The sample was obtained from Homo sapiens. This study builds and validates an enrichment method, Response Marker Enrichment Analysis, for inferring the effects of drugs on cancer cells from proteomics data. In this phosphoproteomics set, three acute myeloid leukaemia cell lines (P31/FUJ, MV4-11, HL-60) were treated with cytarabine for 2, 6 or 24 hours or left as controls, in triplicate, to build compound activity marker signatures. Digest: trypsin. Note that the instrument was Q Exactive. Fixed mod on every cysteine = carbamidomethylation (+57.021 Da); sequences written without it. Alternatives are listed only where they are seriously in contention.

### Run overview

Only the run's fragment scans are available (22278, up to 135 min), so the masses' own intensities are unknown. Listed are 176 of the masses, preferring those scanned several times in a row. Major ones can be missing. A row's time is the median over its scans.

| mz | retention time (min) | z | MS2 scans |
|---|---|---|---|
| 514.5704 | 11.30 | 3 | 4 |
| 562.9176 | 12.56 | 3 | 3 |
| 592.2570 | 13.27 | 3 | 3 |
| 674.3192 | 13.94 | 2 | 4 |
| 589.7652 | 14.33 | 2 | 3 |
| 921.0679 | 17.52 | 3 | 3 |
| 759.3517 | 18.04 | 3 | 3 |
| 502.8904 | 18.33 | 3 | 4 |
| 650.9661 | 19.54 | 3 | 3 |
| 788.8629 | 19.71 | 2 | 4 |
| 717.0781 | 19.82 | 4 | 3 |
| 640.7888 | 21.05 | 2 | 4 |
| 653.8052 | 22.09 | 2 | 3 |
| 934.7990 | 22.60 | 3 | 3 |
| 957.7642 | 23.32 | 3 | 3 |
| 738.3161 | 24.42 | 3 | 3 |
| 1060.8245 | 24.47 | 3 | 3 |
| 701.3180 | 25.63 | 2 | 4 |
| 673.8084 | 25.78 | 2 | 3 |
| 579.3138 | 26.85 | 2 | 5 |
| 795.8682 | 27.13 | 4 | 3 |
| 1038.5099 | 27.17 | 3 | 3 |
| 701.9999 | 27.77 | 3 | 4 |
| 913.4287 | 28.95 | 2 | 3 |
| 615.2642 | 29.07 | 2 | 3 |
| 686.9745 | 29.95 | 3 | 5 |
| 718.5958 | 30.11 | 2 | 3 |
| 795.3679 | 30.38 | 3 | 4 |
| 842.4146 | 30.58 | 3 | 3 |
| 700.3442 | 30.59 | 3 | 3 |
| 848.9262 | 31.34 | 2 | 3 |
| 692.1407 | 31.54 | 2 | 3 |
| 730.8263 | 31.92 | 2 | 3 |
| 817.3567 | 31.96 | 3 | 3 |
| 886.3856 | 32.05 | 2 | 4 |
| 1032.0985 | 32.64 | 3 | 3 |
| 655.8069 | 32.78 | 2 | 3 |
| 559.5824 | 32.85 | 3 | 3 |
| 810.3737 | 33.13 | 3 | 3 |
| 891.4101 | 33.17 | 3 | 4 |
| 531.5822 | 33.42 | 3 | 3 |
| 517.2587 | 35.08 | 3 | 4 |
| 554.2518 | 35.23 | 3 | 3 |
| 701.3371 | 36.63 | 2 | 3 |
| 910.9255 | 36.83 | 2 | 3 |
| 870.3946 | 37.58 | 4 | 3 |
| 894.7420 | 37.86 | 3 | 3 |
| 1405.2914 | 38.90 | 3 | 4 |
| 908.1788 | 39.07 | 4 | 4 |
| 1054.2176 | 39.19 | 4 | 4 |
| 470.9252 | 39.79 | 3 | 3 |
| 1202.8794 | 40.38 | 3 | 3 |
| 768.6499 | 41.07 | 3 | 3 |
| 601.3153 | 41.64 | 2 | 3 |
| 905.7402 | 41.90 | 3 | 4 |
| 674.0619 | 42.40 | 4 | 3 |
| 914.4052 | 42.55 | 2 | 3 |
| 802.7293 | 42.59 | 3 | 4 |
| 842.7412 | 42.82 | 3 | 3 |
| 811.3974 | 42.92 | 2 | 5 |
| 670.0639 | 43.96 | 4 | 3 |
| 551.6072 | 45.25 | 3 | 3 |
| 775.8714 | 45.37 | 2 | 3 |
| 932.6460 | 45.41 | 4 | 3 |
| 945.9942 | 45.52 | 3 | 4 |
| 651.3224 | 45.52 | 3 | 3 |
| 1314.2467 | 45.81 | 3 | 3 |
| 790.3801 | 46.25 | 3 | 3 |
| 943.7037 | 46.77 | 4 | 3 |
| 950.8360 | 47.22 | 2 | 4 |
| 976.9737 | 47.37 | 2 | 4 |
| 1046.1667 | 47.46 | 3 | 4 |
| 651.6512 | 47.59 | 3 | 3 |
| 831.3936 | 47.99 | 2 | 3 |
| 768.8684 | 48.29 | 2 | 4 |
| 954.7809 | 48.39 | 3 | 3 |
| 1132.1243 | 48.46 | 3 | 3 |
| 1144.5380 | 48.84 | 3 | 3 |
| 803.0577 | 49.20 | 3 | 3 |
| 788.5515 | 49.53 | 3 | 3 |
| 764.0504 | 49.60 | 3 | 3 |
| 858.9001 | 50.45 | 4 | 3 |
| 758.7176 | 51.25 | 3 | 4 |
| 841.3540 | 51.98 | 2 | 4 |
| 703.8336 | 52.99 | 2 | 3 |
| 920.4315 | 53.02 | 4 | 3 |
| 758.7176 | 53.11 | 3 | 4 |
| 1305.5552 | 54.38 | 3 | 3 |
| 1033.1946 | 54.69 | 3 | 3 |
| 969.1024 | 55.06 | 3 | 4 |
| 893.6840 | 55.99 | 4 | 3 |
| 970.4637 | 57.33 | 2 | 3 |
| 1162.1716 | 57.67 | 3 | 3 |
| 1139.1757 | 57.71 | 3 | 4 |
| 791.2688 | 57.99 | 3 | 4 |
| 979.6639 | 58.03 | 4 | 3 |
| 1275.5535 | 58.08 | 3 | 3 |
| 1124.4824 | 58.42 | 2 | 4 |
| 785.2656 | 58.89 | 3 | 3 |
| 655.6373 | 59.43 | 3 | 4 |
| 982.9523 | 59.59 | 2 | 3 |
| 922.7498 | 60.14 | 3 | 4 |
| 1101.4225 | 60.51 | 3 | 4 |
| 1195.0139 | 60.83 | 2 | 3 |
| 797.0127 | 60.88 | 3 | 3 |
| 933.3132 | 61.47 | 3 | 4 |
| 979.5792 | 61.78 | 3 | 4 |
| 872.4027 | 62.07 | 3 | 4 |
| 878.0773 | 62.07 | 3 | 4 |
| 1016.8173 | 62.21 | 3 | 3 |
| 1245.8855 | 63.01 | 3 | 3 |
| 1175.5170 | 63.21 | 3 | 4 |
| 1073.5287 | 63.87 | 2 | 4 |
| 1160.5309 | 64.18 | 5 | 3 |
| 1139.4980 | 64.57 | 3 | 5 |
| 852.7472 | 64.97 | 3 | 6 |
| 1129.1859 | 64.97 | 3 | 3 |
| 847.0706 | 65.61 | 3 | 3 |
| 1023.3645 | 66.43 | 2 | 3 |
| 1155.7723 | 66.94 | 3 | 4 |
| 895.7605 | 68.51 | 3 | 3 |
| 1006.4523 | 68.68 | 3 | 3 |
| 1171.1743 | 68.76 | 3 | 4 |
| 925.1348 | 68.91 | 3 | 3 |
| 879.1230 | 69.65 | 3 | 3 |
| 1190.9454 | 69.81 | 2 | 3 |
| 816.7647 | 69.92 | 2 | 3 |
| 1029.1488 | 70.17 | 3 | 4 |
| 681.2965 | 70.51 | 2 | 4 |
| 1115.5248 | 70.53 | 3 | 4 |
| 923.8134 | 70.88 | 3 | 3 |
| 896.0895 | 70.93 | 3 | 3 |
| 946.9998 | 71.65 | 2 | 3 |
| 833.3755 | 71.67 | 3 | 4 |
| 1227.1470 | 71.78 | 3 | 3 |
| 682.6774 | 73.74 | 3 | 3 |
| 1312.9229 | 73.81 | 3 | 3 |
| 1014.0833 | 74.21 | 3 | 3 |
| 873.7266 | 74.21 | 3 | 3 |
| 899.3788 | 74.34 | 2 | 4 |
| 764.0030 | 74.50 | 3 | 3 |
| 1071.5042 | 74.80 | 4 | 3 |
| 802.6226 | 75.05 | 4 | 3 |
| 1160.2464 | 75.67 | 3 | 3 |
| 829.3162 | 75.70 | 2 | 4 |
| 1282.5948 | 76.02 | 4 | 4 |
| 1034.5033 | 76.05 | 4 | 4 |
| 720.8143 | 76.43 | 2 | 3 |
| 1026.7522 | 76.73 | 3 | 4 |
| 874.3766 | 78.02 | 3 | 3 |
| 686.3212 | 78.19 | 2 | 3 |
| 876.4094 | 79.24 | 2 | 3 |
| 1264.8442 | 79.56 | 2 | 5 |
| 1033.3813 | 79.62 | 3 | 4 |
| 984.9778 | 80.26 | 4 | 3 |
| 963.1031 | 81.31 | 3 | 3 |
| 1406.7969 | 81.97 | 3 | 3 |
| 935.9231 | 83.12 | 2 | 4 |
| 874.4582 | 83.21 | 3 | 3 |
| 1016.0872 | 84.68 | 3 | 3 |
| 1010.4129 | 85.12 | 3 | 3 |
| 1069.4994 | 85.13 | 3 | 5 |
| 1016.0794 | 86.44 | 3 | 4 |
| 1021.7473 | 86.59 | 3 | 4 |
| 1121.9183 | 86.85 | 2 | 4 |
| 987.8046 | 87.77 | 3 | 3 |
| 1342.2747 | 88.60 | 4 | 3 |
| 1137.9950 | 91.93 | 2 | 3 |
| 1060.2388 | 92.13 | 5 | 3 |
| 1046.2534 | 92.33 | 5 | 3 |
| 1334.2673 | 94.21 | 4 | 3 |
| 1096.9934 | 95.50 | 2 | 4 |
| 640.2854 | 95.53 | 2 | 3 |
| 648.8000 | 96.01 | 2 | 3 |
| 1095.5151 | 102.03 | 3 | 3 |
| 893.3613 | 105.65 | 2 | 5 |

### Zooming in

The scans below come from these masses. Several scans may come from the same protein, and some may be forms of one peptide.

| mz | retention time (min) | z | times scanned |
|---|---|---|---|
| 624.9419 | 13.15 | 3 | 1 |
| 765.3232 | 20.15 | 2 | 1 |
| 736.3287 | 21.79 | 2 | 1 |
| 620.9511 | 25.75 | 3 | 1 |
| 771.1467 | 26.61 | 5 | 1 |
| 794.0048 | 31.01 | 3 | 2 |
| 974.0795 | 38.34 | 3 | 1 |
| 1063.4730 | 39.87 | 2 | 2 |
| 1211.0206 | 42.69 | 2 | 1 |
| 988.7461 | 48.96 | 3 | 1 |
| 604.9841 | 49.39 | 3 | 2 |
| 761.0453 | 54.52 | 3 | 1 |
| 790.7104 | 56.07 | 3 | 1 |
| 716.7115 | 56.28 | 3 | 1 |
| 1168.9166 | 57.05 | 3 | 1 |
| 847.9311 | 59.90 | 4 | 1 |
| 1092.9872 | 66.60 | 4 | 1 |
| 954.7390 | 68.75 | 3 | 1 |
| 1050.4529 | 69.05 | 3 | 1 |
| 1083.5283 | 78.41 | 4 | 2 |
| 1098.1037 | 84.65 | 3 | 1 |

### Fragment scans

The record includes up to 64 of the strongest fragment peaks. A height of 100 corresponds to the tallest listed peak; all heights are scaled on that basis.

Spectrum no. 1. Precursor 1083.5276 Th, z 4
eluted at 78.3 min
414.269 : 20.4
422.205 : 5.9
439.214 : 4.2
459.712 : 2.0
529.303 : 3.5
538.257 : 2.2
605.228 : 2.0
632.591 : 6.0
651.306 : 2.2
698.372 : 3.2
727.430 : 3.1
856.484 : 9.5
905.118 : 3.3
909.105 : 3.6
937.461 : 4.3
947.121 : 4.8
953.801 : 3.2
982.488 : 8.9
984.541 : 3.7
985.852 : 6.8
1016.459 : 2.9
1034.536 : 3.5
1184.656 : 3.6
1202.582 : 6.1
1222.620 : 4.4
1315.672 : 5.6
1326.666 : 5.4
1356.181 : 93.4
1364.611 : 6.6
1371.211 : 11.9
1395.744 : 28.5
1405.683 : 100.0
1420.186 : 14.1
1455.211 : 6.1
Candidate: S(+79.97)HSVGGPLQNIDFTQRPFHGIS(+79.97)TVSLPNSLQEVVDPLGK (prob. 10%); or S(+79.97)HSVGGPLQNIDFTQRPFHGISTVS(+79.97)LPNSLQEVVDPLGK (prob. 10%); or S(+79.97)HSVGGPLQNIDFTQRPFHGIST(+79.97)VSLPNSLQEVVDPLGK (prob. 5%); or S(+79.97)HS(+79.97)VGGPLQNIDFTQRPFHGISTVSLPNSLQEVVDPLGK (prob. 5%); or other (prob. 70%)
Localization is not certain.
Peaks accounted for, assuming the first: 414.269 [y4], 529.303 [y5], 698.372 [y13^2+], 727.430 [y7], 856.484 [y8], 982.488 [b18-98^2+], 984.541 [y9], 1184.656 [y11], 1326.666 [y24-18^2+], 1395.744 [y13]

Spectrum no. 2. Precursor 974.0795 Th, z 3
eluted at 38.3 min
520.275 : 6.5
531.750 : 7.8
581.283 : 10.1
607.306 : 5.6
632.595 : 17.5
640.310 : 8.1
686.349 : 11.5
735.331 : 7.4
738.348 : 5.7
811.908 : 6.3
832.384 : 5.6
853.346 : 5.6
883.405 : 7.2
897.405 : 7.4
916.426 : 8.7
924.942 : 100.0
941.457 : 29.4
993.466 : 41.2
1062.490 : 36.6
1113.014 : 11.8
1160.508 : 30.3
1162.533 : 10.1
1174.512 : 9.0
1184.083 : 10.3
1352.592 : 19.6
Candidate: SHSTGGLQDTGNQS(+79.97)PLVS(+79.97)PSAMSSSAAGK with an M+1 precursor (prob. 70%); or SHSTGGLQDT(+79.97)GNQSPLVS(+79.97)PSAMSSSAAGK with an M+1 precursor (prob. 10%); or other (prob. 20%)
Localization is not certain.
Peaks accounted for, assuming the first: 520.275 [y6], 531.750 [y12-98^2+], 581.283 [y13-98^2+], 607.306 [y7], 640.310 [b7], 686.349 [y15-98^2+], 735.331 [y15^2+], 738.348 [y8], 883.405 [b9], 993.466 [y11], 1062.490 [y12-98], 1352.592 [b14-98]

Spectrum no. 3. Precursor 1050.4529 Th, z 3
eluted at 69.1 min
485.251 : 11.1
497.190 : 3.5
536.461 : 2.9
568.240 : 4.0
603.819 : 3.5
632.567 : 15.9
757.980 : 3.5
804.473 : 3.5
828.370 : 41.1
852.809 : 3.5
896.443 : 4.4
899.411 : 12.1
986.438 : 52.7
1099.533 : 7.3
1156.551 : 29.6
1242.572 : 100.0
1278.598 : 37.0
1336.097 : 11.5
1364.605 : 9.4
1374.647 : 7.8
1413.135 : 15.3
Candidate: TGS(+79.97)PGDAPERPPLCDFSEGLSAPMDFYR (prob. 75%); or T(+79.97)GSPGDAPERPPLCDFSEGLSAPMDFYR (prob. 15%)
Localization is not certain.
Peaks accounted for, assuming the first: 485.251 [y3], 497.190 [b6-98], 568.240 [b7-98], 828.370 [y6], 899.411 [y7], 986.438 [y8], 1099.533 [y9], 1156.551 [y10], 1242.572 [y21^2+]

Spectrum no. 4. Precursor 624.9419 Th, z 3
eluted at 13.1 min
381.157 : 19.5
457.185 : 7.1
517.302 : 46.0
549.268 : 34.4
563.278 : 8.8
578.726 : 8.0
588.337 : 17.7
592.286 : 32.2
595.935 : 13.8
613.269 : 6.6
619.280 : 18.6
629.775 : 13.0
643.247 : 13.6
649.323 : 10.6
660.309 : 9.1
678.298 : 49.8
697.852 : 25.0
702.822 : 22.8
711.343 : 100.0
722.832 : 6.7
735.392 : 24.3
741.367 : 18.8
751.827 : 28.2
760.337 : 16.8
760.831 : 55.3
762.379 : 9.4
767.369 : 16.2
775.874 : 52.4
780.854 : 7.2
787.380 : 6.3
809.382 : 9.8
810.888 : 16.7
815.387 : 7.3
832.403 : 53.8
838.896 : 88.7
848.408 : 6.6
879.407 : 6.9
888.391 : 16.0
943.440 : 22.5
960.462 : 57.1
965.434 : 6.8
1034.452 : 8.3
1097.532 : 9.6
Candidate: SHS(+79.97)SPSLHQDEAPTTAK (prob. 40%); or S(+79.97)HSSPSLHQDEAPTTAK (prob. 35%); or SHSS(+79.97)PSLHQDEAPTTAK (prob. 20%)
Localization is not certain.
Peaks accounted for, assuming the first: 381.157 [b4-98], 457.185 [b8^2+], 517.302 [y5], 549.268 [y10^2+], 578.726 [b10^2+], 588.337 [y6], 592.286 [precursor-98^3+], 595.935 [y16^3+], 629.775 [b12-98^2+], 643.247 [b11^2+], 649.323 [y12^2+], 678.298 [b13-98^2+], 697.852 [y13^2+], 741.367 [y14^2+], 775.874 [y15-98^2+], 815.387 [b8-98], 832.403 [y8], 943.440 [b9-98], 960.462 [y9], 1097.532 [y10]

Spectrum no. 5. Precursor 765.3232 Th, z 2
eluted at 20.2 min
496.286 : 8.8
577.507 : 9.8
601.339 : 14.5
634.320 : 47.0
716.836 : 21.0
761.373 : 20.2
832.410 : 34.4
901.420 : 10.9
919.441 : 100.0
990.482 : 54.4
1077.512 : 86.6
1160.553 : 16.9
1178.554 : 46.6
Candidate: SS(+79.97)PTSASACGAQGLR (prob. 75%); or S(+79.97)SPTSASACGAQGLR (prob. 20%)
Localization is not certain.
Peaks accounted for, assuming the first: 601.339 [y6], 761.373 [y7], 832.410 [y8], 919.441 [y9], 990.482 [y10], 1077.512 [y11], 1160.553 [y12-18], 1178.554 [y12]

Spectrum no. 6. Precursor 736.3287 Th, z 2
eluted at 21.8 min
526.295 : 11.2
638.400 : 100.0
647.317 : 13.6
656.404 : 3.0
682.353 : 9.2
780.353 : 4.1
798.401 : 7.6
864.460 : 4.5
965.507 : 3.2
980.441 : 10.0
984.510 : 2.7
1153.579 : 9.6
Candidate: AMSTTSISS(+79.97)PQPGK (prob. 40%); or AMSTTSIS(+79.97)SPQPGK (prob. 15%); or other (prob. 45%)
Localization is not certain.
Peaks accounted for, assuming the first: 526.295 [y5], 682.353 [y7-98], 980.441 [y9]

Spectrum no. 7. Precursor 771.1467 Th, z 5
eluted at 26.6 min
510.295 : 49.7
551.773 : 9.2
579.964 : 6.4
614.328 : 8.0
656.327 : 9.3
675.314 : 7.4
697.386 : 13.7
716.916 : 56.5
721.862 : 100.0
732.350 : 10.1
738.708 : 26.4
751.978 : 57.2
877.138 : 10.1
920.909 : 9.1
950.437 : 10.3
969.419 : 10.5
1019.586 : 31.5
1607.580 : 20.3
Candidate: ESEKS(+79.97)LENETLNKEEDCHS(+79.97)PTSKPPKPDQPLK (prob. 15%); or ES(+79.97)EKSLENETLNKEEDCHS(+79.97)PTSKPPKPDQPLK (prob. 15%); or ESEKSLENET(+79.97)LNKEEDCHS(+79.97)PTSKPPKPDQPLK (prob. 10%); or other (prob. 60%)
Localization is not certain.
Peaks accounted for, assuming the first: 510.295 [y9^2+], 656.327 [b6-98], 697.386 [y6], 716.916 [y13^2+], 920.909 [b15^2+], 969.419 [b16-18^2+], 1019.586 [y9]

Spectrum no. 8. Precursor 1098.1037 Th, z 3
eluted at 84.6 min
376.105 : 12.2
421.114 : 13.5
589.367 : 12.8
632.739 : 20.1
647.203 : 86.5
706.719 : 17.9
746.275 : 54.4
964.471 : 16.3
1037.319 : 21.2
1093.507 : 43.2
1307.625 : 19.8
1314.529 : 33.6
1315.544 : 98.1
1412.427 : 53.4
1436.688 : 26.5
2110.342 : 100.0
Candidate: HADNS(+79.97)SDTEMEDMIAEETLEEMDSELLK (prob. 35%); or HADNSS(+79.97)DTEMEDMIAEETLEEMDSELLK (prob. 35%); or HADNSSDT(+79.97)EMEDMIAEETLEEMDSELLK (prob. 15%)
Localization is not certain.
Peaks accounted for, assuming the first: 589.367 [y5], 706.719 [b12^2+], 964.471 [y8], 1037.319 [b9], 1093.507 [y9], 1307.625 [y11], 1412.427 [b12], 1436.688 [y12]

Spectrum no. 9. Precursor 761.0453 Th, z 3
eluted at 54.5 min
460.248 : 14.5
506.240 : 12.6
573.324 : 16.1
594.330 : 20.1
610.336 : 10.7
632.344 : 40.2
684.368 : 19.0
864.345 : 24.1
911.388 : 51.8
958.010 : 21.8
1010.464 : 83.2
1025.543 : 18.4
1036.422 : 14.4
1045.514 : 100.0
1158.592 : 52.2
Candidate: KVSVS(+79.97)ESNVLLDEEVLTDPK (prob. 40%); or KVS(+79.97)VSESNVLLDEEVLTDPK (prob. 30%); or KVSVSES(+79.97)NVLLDEEVLTDPK (prob. 20%)
Localization is not certain.
Peaks accounted for, assuming the first: 460.248 [y4], 573.324 [y5], 911.388 [b8], 1010.464 [b9], 1025.543 [b10-98], 1045.514 [y9], 1158.592 [y10]

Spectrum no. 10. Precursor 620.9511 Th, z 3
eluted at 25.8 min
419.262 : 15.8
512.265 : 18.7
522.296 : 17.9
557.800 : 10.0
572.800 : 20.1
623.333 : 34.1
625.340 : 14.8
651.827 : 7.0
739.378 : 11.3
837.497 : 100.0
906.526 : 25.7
Candidate: AWRET(+79.97)NVGQNTTRFT (prob. 50%); or other (prob. 50%)
Peaks accounted for: 512.265 [y9^2+], 625.340 [y5], 739.378 [y6]

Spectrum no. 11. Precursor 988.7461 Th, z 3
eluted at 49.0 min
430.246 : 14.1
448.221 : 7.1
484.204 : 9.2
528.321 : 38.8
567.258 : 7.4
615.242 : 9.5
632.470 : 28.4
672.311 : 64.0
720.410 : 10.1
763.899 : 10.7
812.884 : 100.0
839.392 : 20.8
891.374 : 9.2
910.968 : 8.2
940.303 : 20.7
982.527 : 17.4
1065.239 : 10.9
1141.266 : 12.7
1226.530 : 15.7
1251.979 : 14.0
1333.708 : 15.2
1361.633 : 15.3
Candidate: MAESPCS(+79.97)PSGQQPPSPPS(+79.97)PDELPANVK (prob. 25%); or MAES(+79.97)PCSPSGQQPPSPPS(+79.97)PDELPANVK (prob. 20%); or other (prob. 55%)
Localization is not certain.
Peaks accounted for, assuming the first: 528.321 [y5], 672.311 [y12^2+], 763.899 [y15-98^2+], 812.884 [y15^2+], 940.303 [b8], 982.527 [y9]

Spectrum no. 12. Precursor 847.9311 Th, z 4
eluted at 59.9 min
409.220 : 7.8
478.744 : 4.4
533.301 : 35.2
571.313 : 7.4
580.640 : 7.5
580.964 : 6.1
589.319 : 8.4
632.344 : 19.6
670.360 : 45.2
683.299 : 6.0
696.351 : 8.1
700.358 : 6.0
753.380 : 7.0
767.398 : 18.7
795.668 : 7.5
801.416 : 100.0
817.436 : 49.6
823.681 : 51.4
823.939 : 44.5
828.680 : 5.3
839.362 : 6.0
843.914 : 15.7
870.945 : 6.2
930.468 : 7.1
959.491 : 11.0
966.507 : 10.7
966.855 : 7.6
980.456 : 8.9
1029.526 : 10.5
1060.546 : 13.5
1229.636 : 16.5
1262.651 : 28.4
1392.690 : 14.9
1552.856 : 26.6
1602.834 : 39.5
Candidate: LNS(+79.97)VQSSERPLFLVHPIEGSTTVFHSLASR (prob. 30%); or LNSVQS(+79.97)SERPLFLVHPIEGSTTVFHSLASR (prob. 15%); or LNSVQSS(+79.97)ERPLFLVHPIEGSTTVFHSLASR (prob. 15%); or other (prob. 40%)
Localization is not certain.
Peaks accounted for, assuming the first: 409.220 [y7^2+], 533.301 [y5], 670.360 [y6], 696.351 [y13^2+], 801.416 [y15^2+], 817.436 [y7], 1262.651 [y12], 1552.856 [b14-98]

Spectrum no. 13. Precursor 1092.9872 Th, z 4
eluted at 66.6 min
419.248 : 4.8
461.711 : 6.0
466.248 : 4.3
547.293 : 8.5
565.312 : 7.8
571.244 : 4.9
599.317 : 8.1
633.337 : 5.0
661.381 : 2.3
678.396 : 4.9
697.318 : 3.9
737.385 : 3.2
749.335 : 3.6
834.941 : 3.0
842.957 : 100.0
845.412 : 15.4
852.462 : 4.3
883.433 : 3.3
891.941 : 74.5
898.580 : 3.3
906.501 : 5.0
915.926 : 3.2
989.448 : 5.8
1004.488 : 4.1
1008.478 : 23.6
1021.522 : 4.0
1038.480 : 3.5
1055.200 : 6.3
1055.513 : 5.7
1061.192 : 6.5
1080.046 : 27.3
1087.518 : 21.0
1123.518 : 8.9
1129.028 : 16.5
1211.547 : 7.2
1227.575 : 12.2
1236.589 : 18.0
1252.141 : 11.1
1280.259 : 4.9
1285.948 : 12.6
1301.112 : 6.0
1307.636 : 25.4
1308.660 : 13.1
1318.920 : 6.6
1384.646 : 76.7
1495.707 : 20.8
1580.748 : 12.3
Candidate: SAEEPGALDGGEPHGVPAFPDEVQS(+79.97)EHELALDYPDVDIMR (prob. 55%); or other (prob. 45%)
Peaks accounted for: 419.248 [y3], 571.244 [b6], 633.337 [y5], 845.412 [y7], 1008.478 [y8], 1123.518 [y9], 1236.589 [y10], 1307.636 [y11], 1384.646 [y24-98^2+]

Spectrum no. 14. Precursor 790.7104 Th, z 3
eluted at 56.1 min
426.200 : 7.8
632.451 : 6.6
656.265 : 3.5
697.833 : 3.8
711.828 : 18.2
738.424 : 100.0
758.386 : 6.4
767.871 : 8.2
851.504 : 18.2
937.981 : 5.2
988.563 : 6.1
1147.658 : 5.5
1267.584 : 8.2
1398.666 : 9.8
Candidate: S(+79.97)PTMEQAVQTASAHLPAPAAVGR (prob. 35%); or SPTMEQAVQTAS(+79.97)AHLPAPAAVGR (prob. 10%); or SPTMEQAVQT(+79.97)ASAHLPAPAAVGR (prob. 5%); or other (prob. 50%)
Localization is not certain.
Peaks accounted for, assuming the first: 656.265 [b6-98], 738.424 [y8], 767.871 [b15-98^2+], 851.504 [y9], 988.563 [y10]

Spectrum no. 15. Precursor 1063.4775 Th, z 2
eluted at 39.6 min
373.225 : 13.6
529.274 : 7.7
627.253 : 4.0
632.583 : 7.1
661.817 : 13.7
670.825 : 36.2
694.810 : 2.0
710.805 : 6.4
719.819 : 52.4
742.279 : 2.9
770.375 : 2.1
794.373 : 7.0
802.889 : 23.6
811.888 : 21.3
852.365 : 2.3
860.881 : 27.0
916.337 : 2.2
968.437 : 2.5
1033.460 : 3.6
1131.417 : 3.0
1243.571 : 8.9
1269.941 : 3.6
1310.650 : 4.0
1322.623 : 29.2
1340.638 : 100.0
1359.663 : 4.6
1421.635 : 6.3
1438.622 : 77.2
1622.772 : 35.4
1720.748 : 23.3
Candidate: EYIPGQPPLSQSSDSS(+79.97)PTR (prob. 75%); or EYIPGQPPLSQSSDS(+79.97)SPTR (prob. 15%)
Localization is not certain.
Peaks accounted for, assuming the first: 373.225 [y3], 529.274 [y5-98], 627.253 [y5], 670.825 [y13-98^2+], 710.805 [y13-18^2+], 719.819 [y13^2+], 742.279 [y6], 811.888 [y16-98^2+], 852.365 [y16-17^2+], 860.881 [y16^2+], 916.337 [y8], 1033.460 [y10-98], 1131.417 [y10], 1243.571 [y12-98], 1340.638 [y13-98], 1438.622 [y13], 1622.772 [y16-98], 1720.748 [y16]

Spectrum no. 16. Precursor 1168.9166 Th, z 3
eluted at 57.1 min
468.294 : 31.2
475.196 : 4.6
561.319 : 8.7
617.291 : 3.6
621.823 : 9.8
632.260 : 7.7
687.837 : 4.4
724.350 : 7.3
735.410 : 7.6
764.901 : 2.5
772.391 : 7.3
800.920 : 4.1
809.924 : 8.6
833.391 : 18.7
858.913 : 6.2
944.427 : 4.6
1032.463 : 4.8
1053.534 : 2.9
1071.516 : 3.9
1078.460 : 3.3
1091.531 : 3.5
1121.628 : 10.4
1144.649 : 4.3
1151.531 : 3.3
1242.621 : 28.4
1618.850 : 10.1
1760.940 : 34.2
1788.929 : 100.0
Candidate: GSVPSPSPRPQALDATQVPS(+79.97)PLPLAQPST(+79.97)PPVR (prob. 45%); or GSVPSPSPRPQALDATQVPS(+79.97)PLPLAQPS(+79.97)TPPVR (prob. 15%); or other (prob. 40%)
Localization is not certain.
Peaks accounted for, assuming the first: 468.294 [y4], 475.196 [int. PS(+79.97)PL], 621.823 [y11^2+], 735.410 [y7-98], 772.391 [b16-18^2+], 809.924 [y15-98^2+], 833.391 [y7], 858.913 [y15^2+], 944.427 [y8-17], 1144.649 [y11-98], 1242.621 [y11], 1618.850 [y15-98], 1760.940 [a18], 1788.929 [b18]

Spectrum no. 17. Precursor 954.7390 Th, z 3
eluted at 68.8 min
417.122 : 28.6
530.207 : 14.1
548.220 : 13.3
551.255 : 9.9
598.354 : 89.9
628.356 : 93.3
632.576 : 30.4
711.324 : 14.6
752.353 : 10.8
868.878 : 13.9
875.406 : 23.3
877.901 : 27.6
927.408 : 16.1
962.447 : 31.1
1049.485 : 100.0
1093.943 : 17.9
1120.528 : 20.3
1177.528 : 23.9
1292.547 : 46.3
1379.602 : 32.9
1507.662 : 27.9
Candidate: GMEGLIS(+79.97)PTEAM(+15.99)GNSNGASSSCPGWLR (prob. 30%); or GM(+15.99)EGLIS(+79.97)PTEAMGNSNGASSSCPGWLR (prob. 25%); or other (prob. 45%)
Localization is not certain.
Peaks accounted for, assuming the first: 628.356 [y5], 875.406 [y7], 962.447 [y8], 1049.485 [y9], 1120.528 [y10], 1177.528 [y11]

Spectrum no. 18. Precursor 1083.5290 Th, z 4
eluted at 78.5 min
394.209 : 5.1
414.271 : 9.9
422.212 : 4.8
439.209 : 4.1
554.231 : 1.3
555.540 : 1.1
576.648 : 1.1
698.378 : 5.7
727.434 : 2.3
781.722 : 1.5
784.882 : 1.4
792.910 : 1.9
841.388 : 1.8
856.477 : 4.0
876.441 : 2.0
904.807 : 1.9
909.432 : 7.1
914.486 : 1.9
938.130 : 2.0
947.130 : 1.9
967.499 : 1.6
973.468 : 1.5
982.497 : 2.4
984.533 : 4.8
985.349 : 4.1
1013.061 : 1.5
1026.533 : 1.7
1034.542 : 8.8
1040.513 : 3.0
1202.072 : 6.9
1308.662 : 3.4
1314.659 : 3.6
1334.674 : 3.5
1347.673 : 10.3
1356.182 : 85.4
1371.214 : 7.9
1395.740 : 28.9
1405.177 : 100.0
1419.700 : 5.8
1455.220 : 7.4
Candidate: S(+79.97)HSVGGPLQNIDFTQRPFHGIS(+79.97)TVSLPNSLQEVVDPLGK (prob. 15%); or S(+79.97)HSVGGPLQNIDFTQRPFHGIST(+79.97)VSLPNSLQEVVDPLGK (prob. 10%); or S(+79.97)HSVGGPLQNIDFTQRPFHGISTVS(+79.97)LPNSLQEVVDPLGK (prob. 5%); or SHS(+79.97)VGGPLQNIDFTQRPFHGIS(+79.97)TVSLPNSLQEVVDPLGK (prob. 5%); or other (prob. 65%)
Localization is not certain.
Peaks accounted for, assuming the first: 414.271 [y4], 439.209 [int. PFHG], 698.378 [y13^2+], 727.434 [y7], 856.477 [y8], 967.499 [y9-17], 973.468 [y18-17^2+], 982.497 [b18-98^2+], 984.533 [y9], 1395.740 [y13], 1419.700 [b26-98^2+]

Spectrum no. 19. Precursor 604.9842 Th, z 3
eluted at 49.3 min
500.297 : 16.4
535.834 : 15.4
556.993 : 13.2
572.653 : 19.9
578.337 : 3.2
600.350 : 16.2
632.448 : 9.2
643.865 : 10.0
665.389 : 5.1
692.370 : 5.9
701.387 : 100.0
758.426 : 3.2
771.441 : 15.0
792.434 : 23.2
Candidate: RRPPGPPLQVTSDLS(+79.97)L (prob. 60%); or RRPPGPPLQVTS(+79.97)DLSL (prob. 25%); or RRPPGPPLQVT(+79.97)SDLSL (prob. 5%)
Localization is not certain.
Peaks accounted for, assuming the first: 500.297 [b9^2+], 600.350 [b11^2+], 643.865 [b12^2+], 692.370 [b13-18^2+], 701.387 [b13^2+], 792.434 [b15-98^2+]

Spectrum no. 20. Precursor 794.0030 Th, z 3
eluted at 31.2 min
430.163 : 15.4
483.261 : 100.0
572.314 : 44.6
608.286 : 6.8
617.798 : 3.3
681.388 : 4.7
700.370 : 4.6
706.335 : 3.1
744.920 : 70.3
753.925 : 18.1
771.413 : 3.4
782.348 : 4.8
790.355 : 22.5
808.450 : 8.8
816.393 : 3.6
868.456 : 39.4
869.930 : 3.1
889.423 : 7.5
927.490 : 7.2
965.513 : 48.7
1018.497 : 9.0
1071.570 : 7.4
Candidate: EHYPVSS(+79.97)PSS(+79.97)PSPPAQPGGVSR (prob. 30%); or EHYPVSS(+79.97)PSSPS(+79.97)PPAQPGGVSR (prob. 15%); or EHYPVSSPSS(+79.97)PS(+79.97)PPAQPGGVSR (prob. 10%); or EHYPVS(+79.97)SPSS(+79.97)PSPPAQPGGVSR (prob. 10%); or other (prob. 35%)
Localization is not certain.
Peaks accounted for, assuming the first: 483.261 [y10^2+], 572.314 [y6], 608.286 [b5-18], 700.370 [y7], 771.413 [y8], 782.348 [b7-98], 868.456 [y9], 965.513 [y10]

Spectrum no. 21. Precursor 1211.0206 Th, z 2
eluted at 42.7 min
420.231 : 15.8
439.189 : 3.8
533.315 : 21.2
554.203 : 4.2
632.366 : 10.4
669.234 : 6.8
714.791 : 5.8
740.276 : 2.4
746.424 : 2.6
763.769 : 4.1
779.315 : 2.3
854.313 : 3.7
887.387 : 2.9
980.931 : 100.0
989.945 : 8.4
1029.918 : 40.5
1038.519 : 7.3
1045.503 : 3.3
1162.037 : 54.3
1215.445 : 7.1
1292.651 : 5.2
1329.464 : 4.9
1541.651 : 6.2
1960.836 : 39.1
Candidate: FSKPPEDDDANS(+79.97)YENVLICK (prob. 85%); or FS(+79.97)KPPEDDDANSYENVLICK (prob. 5%)
Localization is not certain.
Peaks accounted for, assuming the first: 420.231 [y3], 533.315 [y4], 669.234 [int. PPEDDD], 746.424 [y6], 980.931 [y17-98^2+], 1029.918 [y17^2+], 1038.519 [y8], 1162.037 [precursor-98^2+], 1292.651 [y11-98], 1960.836 [y17-98]

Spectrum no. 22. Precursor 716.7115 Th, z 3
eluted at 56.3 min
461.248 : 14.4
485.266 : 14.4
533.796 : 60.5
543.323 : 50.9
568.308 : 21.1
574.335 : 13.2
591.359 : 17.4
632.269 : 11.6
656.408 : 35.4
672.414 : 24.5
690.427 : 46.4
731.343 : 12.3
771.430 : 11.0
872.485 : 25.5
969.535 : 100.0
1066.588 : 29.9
Candidate: QLHVLVPQS(+79.97)PPTDLPGLTR (prob. 99%)
Peaks accounted for: 461.248 [b4-17], 485.266 [y9^2+], 533.796 [y10^2+], 543.323 [y5], 568.308 [y11-98^2+], 574.335 [b5-17], 591.359 [b5], 656.408 [y6], 672.414 [b6-18], 690.427 [b6], 771.430 [y7], 872.485 [y8], 969.535 [y9], 1066.588 [y10]

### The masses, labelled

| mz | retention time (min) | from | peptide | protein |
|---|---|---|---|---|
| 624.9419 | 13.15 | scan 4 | SHS(+79.97)SPSLHQDEAPTTAK (site uncertain) | PSD4 |
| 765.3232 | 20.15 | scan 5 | SS(+79.97)PTSASACGAQGLR (site uncertain) | NAV3 |
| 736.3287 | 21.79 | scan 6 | AMSTTSISS(+79.97)PQPGK (only a guess) | DBNL, if the peptide is right |
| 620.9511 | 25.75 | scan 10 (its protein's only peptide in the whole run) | AWRET(+79.97)NVGQNTTRFT (uncertain) | NIPAL2, if the peptide is right (rests on one peptide) |
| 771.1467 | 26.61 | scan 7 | ESEKS(+79.97)LENETLNKEEDCHS(+79.97)PTSKPPKPDQPLK (only a guess) | EIF4B, if the peptide is right |
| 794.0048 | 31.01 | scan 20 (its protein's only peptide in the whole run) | EHYPVSS(+79.97)PSS(+79.97)PSPPAQPGGVSR (only a guess) | ANKRD17, if the peptide is right (rests on one peptide) |
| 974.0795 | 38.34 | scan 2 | SHSTGGLQDTGNQS(+79.97)PLVS(+79.97)PSAMSSSAAGK with an M+1 precursor (site uncertain) | NAV3 |
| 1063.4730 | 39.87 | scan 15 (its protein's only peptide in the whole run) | EYIPGQPPLSQSSDSS(+79.97)PTR (site uncertain) | EPRS1 (rests on one peptide) |
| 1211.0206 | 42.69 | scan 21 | FSKPPEDDDANS(+79.97)YENVLICK (site uncertain) | LAT2 |
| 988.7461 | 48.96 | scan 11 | MAESPCS(+79.97)PSGQQPPSPPS(+79.97)PDELPANVK (only a guess) | SCRIB, if the peptide is right |
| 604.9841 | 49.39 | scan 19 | RRPPGPPLQVTSDLS(+79.97)L (site uncertain) | FMNL1 |
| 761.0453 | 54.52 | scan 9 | KVSVS(+79.97)ESNVLLDEEVLTDPK (site uncertain) | NF1 |
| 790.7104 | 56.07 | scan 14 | S(+79.97)PTMEQAVQTASAHLPAPAAVGR (only a guess) | LSM14A, if the peptide is right |
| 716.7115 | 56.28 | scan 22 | QLHVLVPQS(+79.97)PPTDLPGLTR | MED26 |
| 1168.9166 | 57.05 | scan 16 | GSVPSPSPRPQALDATQVPS(+79.97)PLPLAQPST(+79.97)PPVR (only a guess) | MED26, if the peptide is right |
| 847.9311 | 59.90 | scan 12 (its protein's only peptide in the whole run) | LNS(+79.97)VQSSERPLFLVHPIEGSTTVFHSLASR (only a guess) | FASN, if the peptide is right (rests on one peptide) |
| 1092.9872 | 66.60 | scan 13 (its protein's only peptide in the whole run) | SAEEPGALDGGEPHGVPAFPDEVQS(+79.97)EHELALDYPDVDIMR (uncertain) | SLC45A4, if the peptide is right (rests on one peptide) |
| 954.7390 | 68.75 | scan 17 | GMEGLIS(+79.97)PTEAM(+15.99)GNSNGASSSCPGWLR (only a guess) | NEK9, if the peptide is right |
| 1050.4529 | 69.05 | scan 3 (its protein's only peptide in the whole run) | TGS(+79.97)PGDAPERPPLCDFSEGLSAPMDFYR (site uncertain) | PLEKHM2 (rests on one peptide) |
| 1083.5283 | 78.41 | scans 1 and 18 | S(+79.97)HSVGGPLQNIDFTQRPFHGIS(+79.97)TVSLPNSLQEVVDPLGK (only a guess) | DENND4C, if the peptide is right |
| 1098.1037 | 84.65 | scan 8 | HADNS(+79.97)SDTEMEDMIAEETLEEMDSELLK (site uncertain) | PHC3 |

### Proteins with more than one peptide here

- Scans 2 and 5: 2 peptides of Neuron navigator 3 (NAV3, Q8IVL0). These scans cover residues 1220-1234 and 1446-1474 of its 2385 residues.